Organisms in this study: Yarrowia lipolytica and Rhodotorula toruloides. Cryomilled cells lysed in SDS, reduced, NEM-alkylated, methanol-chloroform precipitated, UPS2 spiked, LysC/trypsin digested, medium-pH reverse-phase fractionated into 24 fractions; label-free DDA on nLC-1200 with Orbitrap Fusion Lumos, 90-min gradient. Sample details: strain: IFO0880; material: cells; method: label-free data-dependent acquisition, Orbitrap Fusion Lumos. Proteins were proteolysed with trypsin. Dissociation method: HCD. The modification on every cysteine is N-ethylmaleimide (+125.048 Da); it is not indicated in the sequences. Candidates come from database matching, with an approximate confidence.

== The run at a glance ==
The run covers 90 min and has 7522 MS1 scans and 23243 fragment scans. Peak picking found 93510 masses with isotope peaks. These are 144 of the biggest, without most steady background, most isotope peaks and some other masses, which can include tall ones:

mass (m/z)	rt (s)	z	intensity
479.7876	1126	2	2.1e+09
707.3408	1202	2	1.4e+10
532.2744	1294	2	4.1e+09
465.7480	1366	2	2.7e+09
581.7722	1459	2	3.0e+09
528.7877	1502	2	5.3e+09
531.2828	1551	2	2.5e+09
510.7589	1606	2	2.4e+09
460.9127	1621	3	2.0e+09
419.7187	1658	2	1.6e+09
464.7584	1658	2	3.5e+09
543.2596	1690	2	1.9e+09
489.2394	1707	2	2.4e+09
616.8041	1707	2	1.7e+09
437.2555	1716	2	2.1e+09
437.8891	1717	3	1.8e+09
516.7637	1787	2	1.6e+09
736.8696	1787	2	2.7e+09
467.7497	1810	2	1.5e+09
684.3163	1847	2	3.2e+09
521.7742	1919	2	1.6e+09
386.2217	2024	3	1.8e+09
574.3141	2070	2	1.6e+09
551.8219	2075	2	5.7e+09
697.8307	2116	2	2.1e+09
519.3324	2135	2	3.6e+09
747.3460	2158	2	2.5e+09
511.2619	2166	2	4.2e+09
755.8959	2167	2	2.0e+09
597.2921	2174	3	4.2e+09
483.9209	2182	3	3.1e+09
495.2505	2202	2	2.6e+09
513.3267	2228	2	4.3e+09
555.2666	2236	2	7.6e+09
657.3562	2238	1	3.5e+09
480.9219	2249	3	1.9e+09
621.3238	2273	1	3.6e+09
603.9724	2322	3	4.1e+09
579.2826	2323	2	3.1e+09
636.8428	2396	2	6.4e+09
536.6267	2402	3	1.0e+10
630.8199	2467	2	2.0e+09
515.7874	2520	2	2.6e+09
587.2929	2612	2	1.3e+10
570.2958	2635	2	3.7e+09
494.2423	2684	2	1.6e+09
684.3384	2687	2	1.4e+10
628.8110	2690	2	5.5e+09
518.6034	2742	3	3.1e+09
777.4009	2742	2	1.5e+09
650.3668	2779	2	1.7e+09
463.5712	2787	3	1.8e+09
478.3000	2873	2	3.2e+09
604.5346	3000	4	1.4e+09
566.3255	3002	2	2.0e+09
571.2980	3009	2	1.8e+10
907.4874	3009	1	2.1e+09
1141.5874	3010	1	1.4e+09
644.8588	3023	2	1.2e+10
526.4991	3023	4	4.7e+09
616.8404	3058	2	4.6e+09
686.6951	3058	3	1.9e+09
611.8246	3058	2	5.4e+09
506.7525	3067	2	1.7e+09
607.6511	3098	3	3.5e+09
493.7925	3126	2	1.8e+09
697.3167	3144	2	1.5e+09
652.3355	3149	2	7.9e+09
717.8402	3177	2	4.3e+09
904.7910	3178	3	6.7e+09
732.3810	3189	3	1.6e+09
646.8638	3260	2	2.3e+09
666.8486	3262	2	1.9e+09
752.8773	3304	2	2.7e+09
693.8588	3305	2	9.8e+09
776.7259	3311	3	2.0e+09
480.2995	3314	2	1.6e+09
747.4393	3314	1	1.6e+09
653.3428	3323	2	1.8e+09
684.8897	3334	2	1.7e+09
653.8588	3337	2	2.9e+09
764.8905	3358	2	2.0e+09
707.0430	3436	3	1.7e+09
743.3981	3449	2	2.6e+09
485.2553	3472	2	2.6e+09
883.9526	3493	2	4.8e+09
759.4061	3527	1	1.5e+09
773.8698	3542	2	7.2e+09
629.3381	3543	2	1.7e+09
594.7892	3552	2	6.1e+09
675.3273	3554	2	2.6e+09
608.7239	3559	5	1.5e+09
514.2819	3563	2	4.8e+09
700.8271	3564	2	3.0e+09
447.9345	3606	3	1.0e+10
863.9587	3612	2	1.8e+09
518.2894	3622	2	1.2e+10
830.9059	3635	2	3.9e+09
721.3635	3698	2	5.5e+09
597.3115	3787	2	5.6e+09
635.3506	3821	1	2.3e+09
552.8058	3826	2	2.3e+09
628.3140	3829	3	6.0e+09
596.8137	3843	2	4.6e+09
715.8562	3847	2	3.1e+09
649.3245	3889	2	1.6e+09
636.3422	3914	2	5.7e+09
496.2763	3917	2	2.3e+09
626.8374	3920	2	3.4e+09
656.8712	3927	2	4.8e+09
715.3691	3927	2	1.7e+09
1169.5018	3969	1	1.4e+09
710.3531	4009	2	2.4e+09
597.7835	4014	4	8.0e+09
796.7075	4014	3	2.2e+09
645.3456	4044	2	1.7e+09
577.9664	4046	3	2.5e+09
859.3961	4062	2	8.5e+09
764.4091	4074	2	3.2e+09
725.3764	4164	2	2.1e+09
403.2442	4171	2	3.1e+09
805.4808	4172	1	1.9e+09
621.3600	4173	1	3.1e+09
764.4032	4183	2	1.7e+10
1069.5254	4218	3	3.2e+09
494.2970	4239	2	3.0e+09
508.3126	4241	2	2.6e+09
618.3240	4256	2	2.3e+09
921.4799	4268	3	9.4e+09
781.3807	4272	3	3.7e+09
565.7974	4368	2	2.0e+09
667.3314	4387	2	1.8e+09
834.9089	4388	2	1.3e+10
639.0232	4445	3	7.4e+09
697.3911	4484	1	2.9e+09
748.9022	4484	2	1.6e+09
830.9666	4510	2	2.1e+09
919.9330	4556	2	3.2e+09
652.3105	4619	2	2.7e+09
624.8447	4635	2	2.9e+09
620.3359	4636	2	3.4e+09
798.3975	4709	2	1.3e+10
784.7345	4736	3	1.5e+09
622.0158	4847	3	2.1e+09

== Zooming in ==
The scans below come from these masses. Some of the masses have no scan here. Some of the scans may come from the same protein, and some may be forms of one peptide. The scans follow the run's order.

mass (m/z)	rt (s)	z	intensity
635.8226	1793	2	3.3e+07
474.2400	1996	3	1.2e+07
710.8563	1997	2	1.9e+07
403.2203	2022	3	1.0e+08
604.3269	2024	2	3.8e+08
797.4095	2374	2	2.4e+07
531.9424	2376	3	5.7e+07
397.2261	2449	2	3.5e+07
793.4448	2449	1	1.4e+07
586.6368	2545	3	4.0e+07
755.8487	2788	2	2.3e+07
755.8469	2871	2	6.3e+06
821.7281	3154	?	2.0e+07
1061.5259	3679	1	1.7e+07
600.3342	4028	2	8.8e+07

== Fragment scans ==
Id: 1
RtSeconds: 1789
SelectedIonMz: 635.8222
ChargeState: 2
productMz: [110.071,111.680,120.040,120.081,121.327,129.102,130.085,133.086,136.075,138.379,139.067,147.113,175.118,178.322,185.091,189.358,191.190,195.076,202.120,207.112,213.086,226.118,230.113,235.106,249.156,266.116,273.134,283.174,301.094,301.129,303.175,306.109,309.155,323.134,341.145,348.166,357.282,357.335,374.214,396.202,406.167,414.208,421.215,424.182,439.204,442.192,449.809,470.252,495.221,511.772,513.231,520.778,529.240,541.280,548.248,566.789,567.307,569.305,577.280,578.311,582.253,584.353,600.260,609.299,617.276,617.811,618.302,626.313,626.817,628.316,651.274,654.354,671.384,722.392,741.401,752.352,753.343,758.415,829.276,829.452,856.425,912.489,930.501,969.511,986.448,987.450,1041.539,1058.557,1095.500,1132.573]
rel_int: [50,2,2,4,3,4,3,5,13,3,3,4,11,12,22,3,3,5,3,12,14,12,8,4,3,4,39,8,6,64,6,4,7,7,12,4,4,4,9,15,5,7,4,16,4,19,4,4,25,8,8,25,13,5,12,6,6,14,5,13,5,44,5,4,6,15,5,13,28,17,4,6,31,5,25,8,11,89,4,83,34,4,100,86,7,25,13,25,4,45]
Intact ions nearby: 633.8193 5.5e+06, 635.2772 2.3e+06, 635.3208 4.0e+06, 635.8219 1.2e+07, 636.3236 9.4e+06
Peptide matches:
- DPQTASSPLAQR (firm)
Matched peaks: y1 = 175.12; y2 = 303.18; y3 = 374.21; y5 = 584.35; y6 = 671.38; y7 = 758.42; y8 = 829.45; y9 = 930.50; y10 = 1058.56; y11²⁺ = 578.31; b2 = 213.09; b3 = 341.15; b4 = 442.19; b5 = 513.23; b6 = 600.26; y6-NH3 = 654.35; y9-H2O = 912.49; y10-NH3 = 1041.54; y10-H2O²⁺ = 520.78; y11-H2O²⁺ = 569.31; b2-H2O = 195.08; b3-H2O = 323.13; b4-H2O = 424.18; b5-H2O = 495.22; b6-H2O = 582.25; a2 = 185.09; p-H2O²⁺ = 626.82; QT-CO internal = 202.12; PQ internal = 226.12; QT internal = 230.11

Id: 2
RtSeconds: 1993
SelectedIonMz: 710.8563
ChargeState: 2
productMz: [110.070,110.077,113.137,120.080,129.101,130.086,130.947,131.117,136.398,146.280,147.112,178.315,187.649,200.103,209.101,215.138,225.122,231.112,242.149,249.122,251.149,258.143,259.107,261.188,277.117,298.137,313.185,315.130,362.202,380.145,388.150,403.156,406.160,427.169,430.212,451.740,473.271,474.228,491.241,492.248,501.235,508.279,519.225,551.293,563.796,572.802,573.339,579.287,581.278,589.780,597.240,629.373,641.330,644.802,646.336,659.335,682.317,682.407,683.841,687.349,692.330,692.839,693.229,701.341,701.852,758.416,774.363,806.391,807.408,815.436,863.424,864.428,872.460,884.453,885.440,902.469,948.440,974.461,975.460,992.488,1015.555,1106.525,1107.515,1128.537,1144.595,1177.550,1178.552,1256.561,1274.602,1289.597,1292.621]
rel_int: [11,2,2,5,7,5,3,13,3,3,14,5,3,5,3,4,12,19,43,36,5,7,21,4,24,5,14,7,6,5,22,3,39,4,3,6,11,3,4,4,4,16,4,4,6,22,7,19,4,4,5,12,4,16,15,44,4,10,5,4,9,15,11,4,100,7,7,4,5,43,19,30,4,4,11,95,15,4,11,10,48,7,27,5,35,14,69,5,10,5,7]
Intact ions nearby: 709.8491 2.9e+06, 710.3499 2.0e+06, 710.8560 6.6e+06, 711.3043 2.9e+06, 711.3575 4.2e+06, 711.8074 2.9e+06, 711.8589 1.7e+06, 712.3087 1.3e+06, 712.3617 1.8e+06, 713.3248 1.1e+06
Peptide matches:
- EFELSGERPTQK (firm)
Matched peaks: y1 = 147.11; y4 = 473.27; y5 = 629.37; y6 = 758.42; y7 = 815.44; y8 = 902.47; y8²⁺ = 451.74; y9 = 1015.56; y9²⁺ = 508.28; y10 = 1144.60; y10²⁺ = 572.80; y11²⁺ = 646.34; b2 = 277.12; b3 = 406.16; b8 = 948.44; b11 = 1274.60; y1-H2O = 129.10; y1-NH3 = 130.09; y2-NH3 = 258.14; y8-H2O = 884.45; y8-NH3 = 885.44; y10-H2O²⁺ = 563.80; b2-H2O = 259.11; b3-H2O = 388.15; b4-H2O = 501.24; b10-H2O = 1128.54; a2 = 249.12; p-H2O²⁺ = 701.85; Imm-F = 120.08
Looks chimeric with: IQADQGFPAESQK, 2+, precursor 709.85. Ions: b2 = 242.15; b3 = 313.19; y3 = 362.20; y6 = 659.34; y8 = 863.42; y11 = 1177.55

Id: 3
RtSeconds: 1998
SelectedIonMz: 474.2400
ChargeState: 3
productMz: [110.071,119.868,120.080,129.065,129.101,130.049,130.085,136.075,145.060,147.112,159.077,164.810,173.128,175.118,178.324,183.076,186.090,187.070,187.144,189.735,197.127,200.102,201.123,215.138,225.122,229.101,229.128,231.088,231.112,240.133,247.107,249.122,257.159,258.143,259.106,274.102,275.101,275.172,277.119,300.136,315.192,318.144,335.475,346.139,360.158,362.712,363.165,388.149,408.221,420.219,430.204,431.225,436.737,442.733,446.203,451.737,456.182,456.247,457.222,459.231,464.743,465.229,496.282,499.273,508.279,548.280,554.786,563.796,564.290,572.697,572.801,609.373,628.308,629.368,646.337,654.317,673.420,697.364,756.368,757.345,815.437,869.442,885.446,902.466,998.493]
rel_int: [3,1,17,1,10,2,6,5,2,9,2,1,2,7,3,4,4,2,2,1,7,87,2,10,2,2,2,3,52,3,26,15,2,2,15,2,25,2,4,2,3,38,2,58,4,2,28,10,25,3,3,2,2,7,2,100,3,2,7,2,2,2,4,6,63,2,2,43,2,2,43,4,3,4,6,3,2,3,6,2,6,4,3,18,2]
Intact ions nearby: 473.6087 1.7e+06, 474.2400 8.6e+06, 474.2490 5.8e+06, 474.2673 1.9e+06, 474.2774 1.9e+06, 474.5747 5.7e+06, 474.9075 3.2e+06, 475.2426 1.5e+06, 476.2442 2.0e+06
The same neutral mass as scan 2, at another charge and at about the same time. The peaks in common include scan 2's y1, y5, y7, y8, y8²⁺, y9²⁺, y10²⁺ and y11²⁺.
Peptide matches:
- EFELSGERPTQK (firm)
Matched peaks: y1 = 147.11; y2 = 275.17; y5 = 629.37; y5²⁺ = 315.19; y7 = 815.44; y7²⁺ = 408.22; y8 = 902.47; y8²⁺ = 451.74; y9²⁺ = 508.28; y10²⁺ = 572.80; y11²⁺ = 646.34; y11³⁺ = 431.23; b2 = 277.12; y1-H2O = 129.10; y1-NH3 = 130.09; y2-H2O = 257.16; y2-NH3 = 258.14; y4-NH3 = 456.25; y8-NH3 = 885.45; y8-H2O²⁺ = 442.73; y9-H2O²⁺ = 499.27; y10-H2O²⁺ = 563.80; y10-NH3²⁺ = 564.29; b2-H2O = 259.11; b3-H2O = 388.15; a2 = 249.12; SG internal = 145.06; GE-CO internal = 159.08; LS-CO internal = 173.13; GE internal = 187.07; LS internal = 201.12; SGE internal = 274.10; SGER internal = 430.20; Imm-F = 120.08

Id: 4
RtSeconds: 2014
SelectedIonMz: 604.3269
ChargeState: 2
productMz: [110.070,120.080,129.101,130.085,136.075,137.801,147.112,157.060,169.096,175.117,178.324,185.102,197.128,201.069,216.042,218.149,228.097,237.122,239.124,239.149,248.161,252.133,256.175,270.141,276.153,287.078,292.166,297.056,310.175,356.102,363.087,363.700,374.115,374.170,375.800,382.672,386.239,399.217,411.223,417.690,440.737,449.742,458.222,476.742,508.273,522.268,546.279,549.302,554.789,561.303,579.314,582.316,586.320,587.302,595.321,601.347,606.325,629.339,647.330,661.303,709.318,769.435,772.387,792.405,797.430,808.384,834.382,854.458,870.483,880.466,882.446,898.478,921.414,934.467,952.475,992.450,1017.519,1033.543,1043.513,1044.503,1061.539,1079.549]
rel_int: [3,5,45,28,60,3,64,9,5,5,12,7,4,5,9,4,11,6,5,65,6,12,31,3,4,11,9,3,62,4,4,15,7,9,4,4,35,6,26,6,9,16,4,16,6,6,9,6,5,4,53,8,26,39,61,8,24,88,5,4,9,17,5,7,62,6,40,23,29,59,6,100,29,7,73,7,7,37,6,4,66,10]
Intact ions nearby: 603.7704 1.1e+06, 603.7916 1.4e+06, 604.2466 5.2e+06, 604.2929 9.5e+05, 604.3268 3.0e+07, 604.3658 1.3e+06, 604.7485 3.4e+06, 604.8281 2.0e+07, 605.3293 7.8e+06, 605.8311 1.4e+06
Peptide matches:
- VRPFEPATYK (firm)
Matched peaks: y1 = 147.11; y2 = 310.18; y3 = 411.22; y5 = 579.31; y8 = 952.48; y8²⁺ = 476.74; y9²⁺ = 554.79; b2 = 256.18; b5 = 629.34; b6²⁺ = 363.70; b7 = 797.43; b7²⁺ = 399.22; b8 = 898.48; b8²⁺ = 449.74; b9 = 1061.54; y1-H2O = 129.10; y1-NH3 = 130.09; y2-H2O = 292.17; y5-H2O = 561.30; y8-H2O = 934.47; y9-NH3²⁺ = 546.28; b2-NH3 = 239.15; b8-H2O = 880.47; b8-H2O²⁺ = 440.74; b9-NH3 = 1044.50; b9-H2O²⁺ = 522.27; a5 = 601.35; a7 = 769.44; a8 = 870.48; a9 = 1033.54; p-H2O²⁺ = 595.32; PA internal = 169.10; PFE internal = 374.17; Imm-F = 120.08; Imm-Y = 136.08

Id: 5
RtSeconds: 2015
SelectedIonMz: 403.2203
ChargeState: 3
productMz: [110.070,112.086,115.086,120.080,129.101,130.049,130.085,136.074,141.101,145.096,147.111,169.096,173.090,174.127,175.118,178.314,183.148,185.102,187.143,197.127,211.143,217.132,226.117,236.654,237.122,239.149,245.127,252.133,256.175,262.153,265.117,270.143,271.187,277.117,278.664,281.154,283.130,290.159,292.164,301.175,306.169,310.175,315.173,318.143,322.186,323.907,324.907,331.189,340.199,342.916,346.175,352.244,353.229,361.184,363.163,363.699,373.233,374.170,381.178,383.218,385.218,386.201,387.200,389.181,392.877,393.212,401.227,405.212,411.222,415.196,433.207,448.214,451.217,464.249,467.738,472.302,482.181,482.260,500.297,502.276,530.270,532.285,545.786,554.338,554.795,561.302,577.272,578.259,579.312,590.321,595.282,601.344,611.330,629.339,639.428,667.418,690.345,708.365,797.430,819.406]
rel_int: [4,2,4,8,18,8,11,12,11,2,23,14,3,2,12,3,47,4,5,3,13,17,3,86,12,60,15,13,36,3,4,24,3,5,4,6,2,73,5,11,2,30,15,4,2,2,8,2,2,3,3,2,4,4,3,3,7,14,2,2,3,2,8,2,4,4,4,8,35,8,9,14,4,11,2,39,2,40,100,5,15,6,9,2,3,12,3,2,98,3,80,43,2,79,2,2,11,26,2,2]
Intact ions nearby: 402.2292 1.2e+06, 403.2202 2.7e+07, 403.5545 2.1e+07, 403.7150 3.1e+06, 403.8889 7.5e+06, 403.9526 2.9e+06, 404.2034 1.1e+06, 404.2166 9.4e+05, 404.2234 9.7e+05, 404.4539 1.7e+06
Same neutral mass as scan 4, at another charge and at about the same time. Recurring here: scan 4's b5, b6²⁺, b7, y1, y2, y3, y5 and y9²⁺.
Peptide matches:
- VRPFEPATYK (firm)
Matched peaks: y1 = 147.11; y2 = 310.18; y3 = 411.22; y4 = 482.26; y5 = 579.31; y5²⁺ = 290.16; y9²⁺ = 554.80; b2 = 256.18; b3 = 353.23; b4 = 500.30; b5 = 629.34; b5²⁺ = 315.17; b6²⁺ = 363.70; b7 = 797.43; y1-H2O = 129.10; y1-NH3 = 130.09; y2-H2O = 292.16; y3-H2O = 393.21; y4-H2O = 464.25; y5-H2O = 561.30; y5-H2O²⁺ = 281.15; y6-H2O = 690.35; y8-H2O²⁺ = 467.74; y9-H2O²⁺ = 545.79; b2-NH3 = 239.15; b2-NH3²⁺ = 120.08; b5-H2O = 611.33; b5-H2O²⁺ = 306.17; a4 = 472.30; a5 = 601.34; PA-CO internal = 141.10; AT-CO internal = 145.10; PA internal = 169.10; AT internal = 173.09; PF-CO internal = 217.13; TY-CO internal = 237.12; PF internal = 245.13; PAT-H2O internal = 252.13; TY internal = 265.12; PAT internal = 270.14; FE internal = 277.12; PFE internal = 374.17; RPF internal = 401.23; PATY internal = 433.21; RPFE internal = 530.27; Imm-R-NH3 = 112.09; Imm-Y = 136.07

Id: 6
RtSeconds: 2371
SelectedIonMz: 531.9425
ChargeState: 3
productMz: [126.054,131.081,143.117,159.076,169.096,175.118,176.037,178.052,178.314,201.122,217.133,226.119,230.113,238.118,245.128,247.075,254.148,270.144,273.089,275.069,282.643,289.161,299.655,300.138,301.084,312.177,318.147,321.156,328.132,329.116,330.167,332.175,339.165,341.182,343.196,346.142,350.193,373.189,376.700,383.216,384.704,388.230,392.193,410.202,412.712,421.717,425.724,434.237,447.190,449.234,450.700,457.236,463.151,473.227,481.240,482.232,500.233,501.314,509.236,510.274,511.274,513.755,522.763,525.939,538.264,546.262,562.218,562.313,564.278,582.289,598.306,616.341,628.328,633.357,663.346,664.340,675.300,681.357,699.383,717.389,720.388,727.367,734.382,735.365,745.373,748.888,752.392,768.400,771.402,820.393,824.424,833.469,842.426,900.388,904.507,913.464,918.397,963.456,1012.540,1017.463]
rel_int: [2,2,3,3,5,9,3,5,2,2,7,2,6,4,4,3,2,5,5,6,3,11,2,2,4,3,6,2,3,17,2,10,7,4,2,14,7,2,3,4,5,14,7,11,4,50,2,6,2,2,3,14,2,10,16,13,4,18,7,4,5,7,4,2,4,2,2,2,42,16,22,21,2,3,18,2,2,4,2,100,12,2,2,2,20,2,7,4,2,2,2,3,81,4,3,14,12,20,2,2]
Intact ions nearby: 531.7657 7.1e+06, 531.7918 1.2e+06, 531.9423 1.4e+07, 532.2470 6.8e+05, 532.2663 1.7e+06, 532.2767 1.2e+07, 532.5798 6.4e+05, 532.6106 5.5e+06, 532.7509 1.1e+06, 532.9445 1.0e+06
Peptide matches:
- (+42.01)-PQAAATVAPFSQAHR (firm)
Matched peaks: y1 = 175.12; y2 = 312.18; y3 = 383.22; y4 = 511.27; y5 = 598.31; y5²⁺ = 299.66; y6 = 745.37; y6²⁺ = 373.19; y7 = 842.43; y7²⁺ = 421.72; y8 = 913.46; y8²⁺ = 457.24; y9 = 1012.54; y12²⁺ = 628.33; b3 = 339.17; b4 = 410.20; b5 = 481.24; b6 = 582.29; b7 = 681.36; b8 = 752.39; y6-H2O = 727.37; y7-H2O = 824.42; y7-H2O²⁺ = 412.71; b3-H2O = 321.16; b4-H2O = 392.19; b6-H2O = 564.28; b7-H2O = 663.35; b8-H2O = 734.38; b8-NH3 = 735.37; p-H2O³⁺ = 525.94; AP internal = 169.10; TV internal = 201.12; PF-CO internal = 217.13; PF internal = 245.13; AATV internal = 343.20

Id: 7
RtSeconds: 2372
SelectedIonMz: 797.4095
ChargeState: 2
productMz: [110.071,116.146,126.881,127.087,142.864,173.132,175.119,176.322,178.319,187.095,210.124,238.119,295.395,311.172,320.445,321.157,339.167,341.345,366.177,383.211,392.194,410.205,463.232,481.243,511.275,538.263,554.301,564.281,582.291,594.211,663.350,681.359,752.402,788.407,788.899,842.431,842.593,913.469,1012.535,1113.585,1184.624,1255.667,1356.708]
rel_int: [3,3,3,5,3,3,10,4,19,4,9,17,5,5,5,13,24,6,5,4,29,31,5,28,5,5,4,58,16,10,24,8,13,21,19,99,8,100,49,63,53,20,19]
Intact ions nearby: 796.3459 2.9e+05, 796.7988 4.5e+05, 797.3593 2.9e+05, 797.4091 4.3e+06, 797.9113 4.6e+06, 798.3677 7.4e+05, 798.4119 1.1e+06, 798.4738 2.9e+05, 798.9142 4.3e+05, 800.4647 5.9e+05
Same neutral mass as scan 6, at another charge and at about the same time. Shared peaks include scan 6's b6, b7, b8, y1, y4, y7, y8 and y9.
Peptide matches:
- (+42.01)-PQAAATVAPFSQAHR (firm)
Matched peaks: y1 = 175.12; y4 = 511.28; y7 = 842.43; y8 = 913.47; y9 = 1012.54; y10 = 1113.59; y11 = 1184.62; y12 = 1255.67; b3 = 339.17; b4 = 410.21; b5 = 481.24; b6 = 582.29; b7 = 681.36; b8 = 752.40; b3-H2O = 321.16; b4-H2O = 392.19; b5-H2O = 463.23; b6-H2O = 564.28; b7-H2O = 663.35; a3 = 311.17; p-H2O²⁺ = 788.41; p-NH3²⁺ = 788.90; Imm-H = 110.07

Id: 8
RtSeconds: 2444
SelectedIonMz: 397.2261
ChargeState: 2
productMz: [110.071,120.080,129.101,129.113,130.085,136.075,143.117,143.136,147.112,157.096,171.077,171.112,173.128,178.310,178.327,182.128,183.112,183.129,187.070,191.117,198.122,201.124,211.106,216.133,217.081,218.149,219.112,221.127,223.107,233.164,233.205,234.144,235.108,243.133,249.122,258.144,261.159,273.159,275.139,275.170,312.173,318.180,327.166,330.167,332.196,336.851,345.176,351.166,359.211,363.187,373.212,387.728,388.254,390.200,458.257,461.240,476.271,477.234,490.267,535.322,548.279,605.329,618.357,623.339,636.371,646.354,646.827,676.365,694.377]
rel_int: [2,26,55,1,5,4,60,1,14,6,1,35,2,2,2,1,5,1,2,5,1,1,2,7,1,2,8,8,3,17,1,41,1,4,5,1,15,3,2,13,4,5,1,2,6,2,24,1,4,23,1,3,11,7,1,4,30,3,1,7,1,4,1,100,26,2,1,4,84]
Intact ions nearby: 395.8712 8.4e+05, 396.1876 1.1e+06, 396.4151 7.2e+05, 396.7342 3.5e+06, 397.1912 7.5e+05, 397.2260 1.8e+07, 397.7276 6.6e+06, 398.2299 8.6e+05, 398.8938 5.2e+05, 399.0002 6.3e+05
Peptide matches:
- VAFLESK (firm)
Matched peaks: y1 = 147.11; y2 = 234.14; y3 = 363.19; y4 = 476.27; y5 = 623.34; y5²⁺ = 312.17; y6 = 694.38; b2 = 171.11; b3 = 318.18; y1-H2O = 129.10; y1-NH3 = 130.09; y2-H2O = 216.13; y3-H2O = 345.18; y4-H2O = 458.26; y5-H2O = 605.33; y6-H2O = 676.37; a2 = 143.12; AF-CO internal = 191.12; ES internal = 217.08; AF internal = 219.11; FL-CO internal = 233.16; LE internal = 243.13; FL internal = 261.16; LES internal = 330.17; AFL internal = 332.20; FLE internal = 390.20; AFLE internal = 461.24; FLES internal = 477.23; Imm-F = 120.08

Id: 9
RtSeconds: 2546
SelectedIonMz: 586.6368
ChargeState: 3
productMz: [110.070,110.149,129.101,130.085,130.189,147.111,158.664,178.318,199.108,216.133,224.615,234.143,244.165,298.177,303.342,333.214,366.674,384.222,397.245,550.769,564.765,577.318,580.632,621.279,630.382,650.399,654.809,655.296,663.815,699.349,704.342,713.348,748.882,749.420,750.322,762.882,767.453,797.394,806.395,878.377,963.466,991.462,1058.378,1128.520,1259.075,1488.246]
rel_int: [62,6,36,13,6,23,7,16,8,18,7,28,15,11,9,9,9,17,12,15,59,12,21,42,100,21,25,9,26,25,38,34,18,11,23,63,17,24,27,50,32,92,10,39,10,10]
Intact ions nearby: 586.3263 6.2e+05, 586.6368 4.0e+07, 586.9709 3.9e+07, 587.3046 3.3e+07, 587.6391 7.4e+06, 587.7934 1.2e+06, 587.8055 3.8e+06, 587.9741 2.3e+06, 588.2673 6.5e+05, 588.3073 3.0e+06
Peptide matches:
- RWYDEQIHPTVVSK (firm)
Matched peaks: y1 = 147.11; y2 = 234.14; y3 = 333.21; y6 = 630.38; y7²⁺ = 384.22; b4 = 621.28; b5 = 750.32; b6 = 878.38; b7 = 991.46; b8 = 1128.52; b8²⁺ = 564.77; b10²⁺ = 663.82; b11²⁺ = 713.35; b12²⁺ = 762.88; b13²⁺ = 806.40; y1-H2O = 129.10; y1-NH3 = 130.09; y2-H2O = 216.13; y7-H2O = 749.42; y12-H2O²⁺ = 699.35; b10-H2O²⁺ = 654.81; b10-NH3²⁺ = 655.30; b11-H2O²⁺ = 704.34; b13-H2O²⁺ = 797.39; a7 = 963.47; p-H2O³⁺ = 580.63; PT internal = 199.11; PTV internal = 298.18; PTVV internal = 397.25; Imm-H = 110.07

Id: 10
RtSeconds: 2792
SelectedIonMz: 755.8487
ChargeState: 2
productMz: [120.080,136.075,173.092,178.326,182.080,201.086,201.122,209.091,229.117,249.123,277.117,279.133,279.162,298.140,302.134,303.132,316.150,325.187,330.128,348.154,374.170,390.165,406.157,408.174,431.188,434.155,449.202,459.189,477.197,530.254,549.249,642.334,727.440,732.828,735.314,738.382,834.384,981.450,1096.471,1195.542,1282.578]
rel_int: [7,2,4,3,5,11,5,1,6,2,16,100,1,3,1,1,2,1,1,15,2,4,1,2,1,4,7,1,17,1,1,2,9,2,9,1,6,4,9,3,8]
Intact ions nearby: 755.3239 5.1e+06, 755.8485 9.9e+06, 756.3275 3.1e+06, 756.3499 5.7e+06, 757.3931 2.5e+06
Peptide matches:
- VESVDFVGESDAEK (firm)
Matched peaks: y5 = 549.25; y7 = 735.31; y8 = 834.38; y9 = 981.45; y10 = 1096.47; y11 = 1195.54; y12 = 1282.58; b2 = 229.12; b3 = 316.15; b3-H2O = 298.14; a2 = 201.12; SVD internal = 302.13; SVDF internal = 449.20; Imm-F = 120.08

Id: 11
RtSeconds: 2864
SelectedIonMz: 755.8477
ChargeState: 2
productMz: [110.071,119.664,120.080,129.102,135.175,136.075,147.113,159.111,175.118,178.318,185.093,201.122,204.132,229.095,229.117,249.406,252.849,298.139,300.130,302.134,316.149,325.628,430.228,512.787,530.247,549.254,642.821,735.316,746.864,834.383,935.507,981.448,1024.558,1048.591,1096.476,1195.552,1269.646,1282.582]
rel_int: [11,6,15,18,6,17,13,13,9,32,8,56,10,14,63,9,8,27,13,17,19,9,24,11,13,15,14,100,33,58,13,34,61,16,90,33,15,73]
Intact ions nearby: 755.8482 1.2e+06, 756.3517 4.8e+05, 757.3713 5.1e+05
The same precursor as scan 10. Recurring here: that scan's b3, y5, y7, y8, y9, y10, y11 and y12.
Peptide matches:
- VESVDFVGESDAEK (firm)
Matched peaks: y1 = 147.11; y5 = 549.25; y7 = 735.32; y8 = 834.38; y9 = 981.45; y10 = 1096.48; y11 = 1195.55; y12 = 1282.58; b2 = 229.12; b3 = 316.15; b5 = 530.25; y1-H2O = 129.10; b3-H2O = 298.14; a2 = 201.12; SVD internal = 302.13; Imm-F = 120.08

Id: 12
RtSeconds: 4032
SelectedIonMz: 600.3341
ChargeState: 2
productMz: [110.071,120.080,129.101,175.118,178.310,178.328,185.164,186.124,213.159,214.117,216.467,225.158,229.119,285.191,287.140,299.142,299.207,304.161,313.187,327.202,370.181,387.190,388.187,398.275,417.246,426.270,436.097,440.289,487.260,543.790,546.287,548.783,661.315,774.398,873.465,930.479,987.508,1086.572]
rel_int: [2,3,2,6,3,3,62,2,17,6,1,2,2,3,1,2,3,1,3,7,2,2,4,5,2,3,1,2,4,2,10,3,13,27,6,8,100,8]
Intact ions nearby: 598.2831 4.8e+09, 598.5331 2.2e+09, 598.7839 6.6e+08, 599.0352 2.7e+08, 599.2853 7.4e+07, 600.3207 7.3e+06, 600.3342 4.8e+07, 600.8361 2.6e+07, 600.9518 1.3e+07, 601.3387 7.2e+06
Peptide matches:
- LVGGVLDELER (firm)
Matched peaks: y1 = 175.12; y2 = 304.16; y3 = 417.25; y4 = 546.29; y5 = 661.32; y6 = 774.40; y7 = 873.47; y8 = 930.48; y9 = 987.51; y10 = 1086.57; y10²⁺ = 543.79; b2 = 213.16; b4 = 327.20; b5 = 426.27; a2 = 185.16; a4 = 299.21; a5 = 398.28; VGG internal = 214.12; LD internal = 229.12; VGGV internal = 313.19

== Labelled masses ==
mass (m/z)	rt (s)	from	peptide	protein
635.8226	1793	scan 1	DPQTASSPLAQR	Peroxisomal membrane protein PEX14 (A0A0K3CLI4)
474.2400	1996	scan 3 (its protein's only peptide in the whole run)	EFELSGERPTQK	Acyl-CoA dehydrogenase (A0A0K3CGH7) (rests on one peptide)
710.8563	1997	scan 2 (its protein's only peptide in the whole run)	EFELSGERPTQK	Acyl-CoA dehydrogenase (A0A0K3CGH7) (rests on one peptide)
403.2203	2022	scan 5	VRPFEPATYK	Peroxisomal biogenesis factor 11 (A0A2T0AAL5)
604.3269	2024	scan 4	VRPFEPATYK	Peroxisomal biogenesis factor 11 (A0A2T0AAL5)
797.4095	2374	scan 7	(+42.01)-PQAAATVAPFSQAHR	a variant or close relative of NADH dehydrogenase [ubiquinone] 1 beta subcomplex subunit 9 (A0A061ATK7)
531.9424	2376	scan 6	(+42.01)-PQAAATVAPFSQAHR	a variant or close relative of NADH dehydrogenase [ubiquinone] 1 beta subcomplex subunit 9 (A0A061ATK7)
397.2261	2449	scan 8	VAFLESK	Peroxisomal membrane protein PEX14 (A0A0K3CLI4)
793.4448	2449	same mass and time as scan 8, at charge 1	VAFLESK	Peroxisomal membrane protein PEX14 (A0A0K3CLI4)
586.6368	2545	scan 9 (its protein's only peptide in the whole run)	RWYDEQIHPTVVSK	Chaps family protein (A0A0K3CBT8) (rests on one peptide)
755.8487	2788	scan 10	VESVDFVGESDAEK	asparagine--tRNA ligase (A0A0K3C8H1)
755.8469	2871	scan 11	VESVDFVGESDAEK	asparagine--tRNA ligase (A0A0K3C8H1)
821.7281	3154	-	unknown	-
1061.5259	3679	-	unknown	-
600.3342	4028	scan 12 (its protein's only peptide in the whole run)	LVGGVLDELER	Uncharacterized protein (A0A0K3CP77) (rests on one peptide)

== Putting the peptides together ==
- Scans 1 and 8: 2 peptides of Peroxisomal membrane protein PEX14 (FGENESH: predicted gene_13.215, A0A0K3CLI4). These scans cover residues 1381-1399 of its 1726 residues.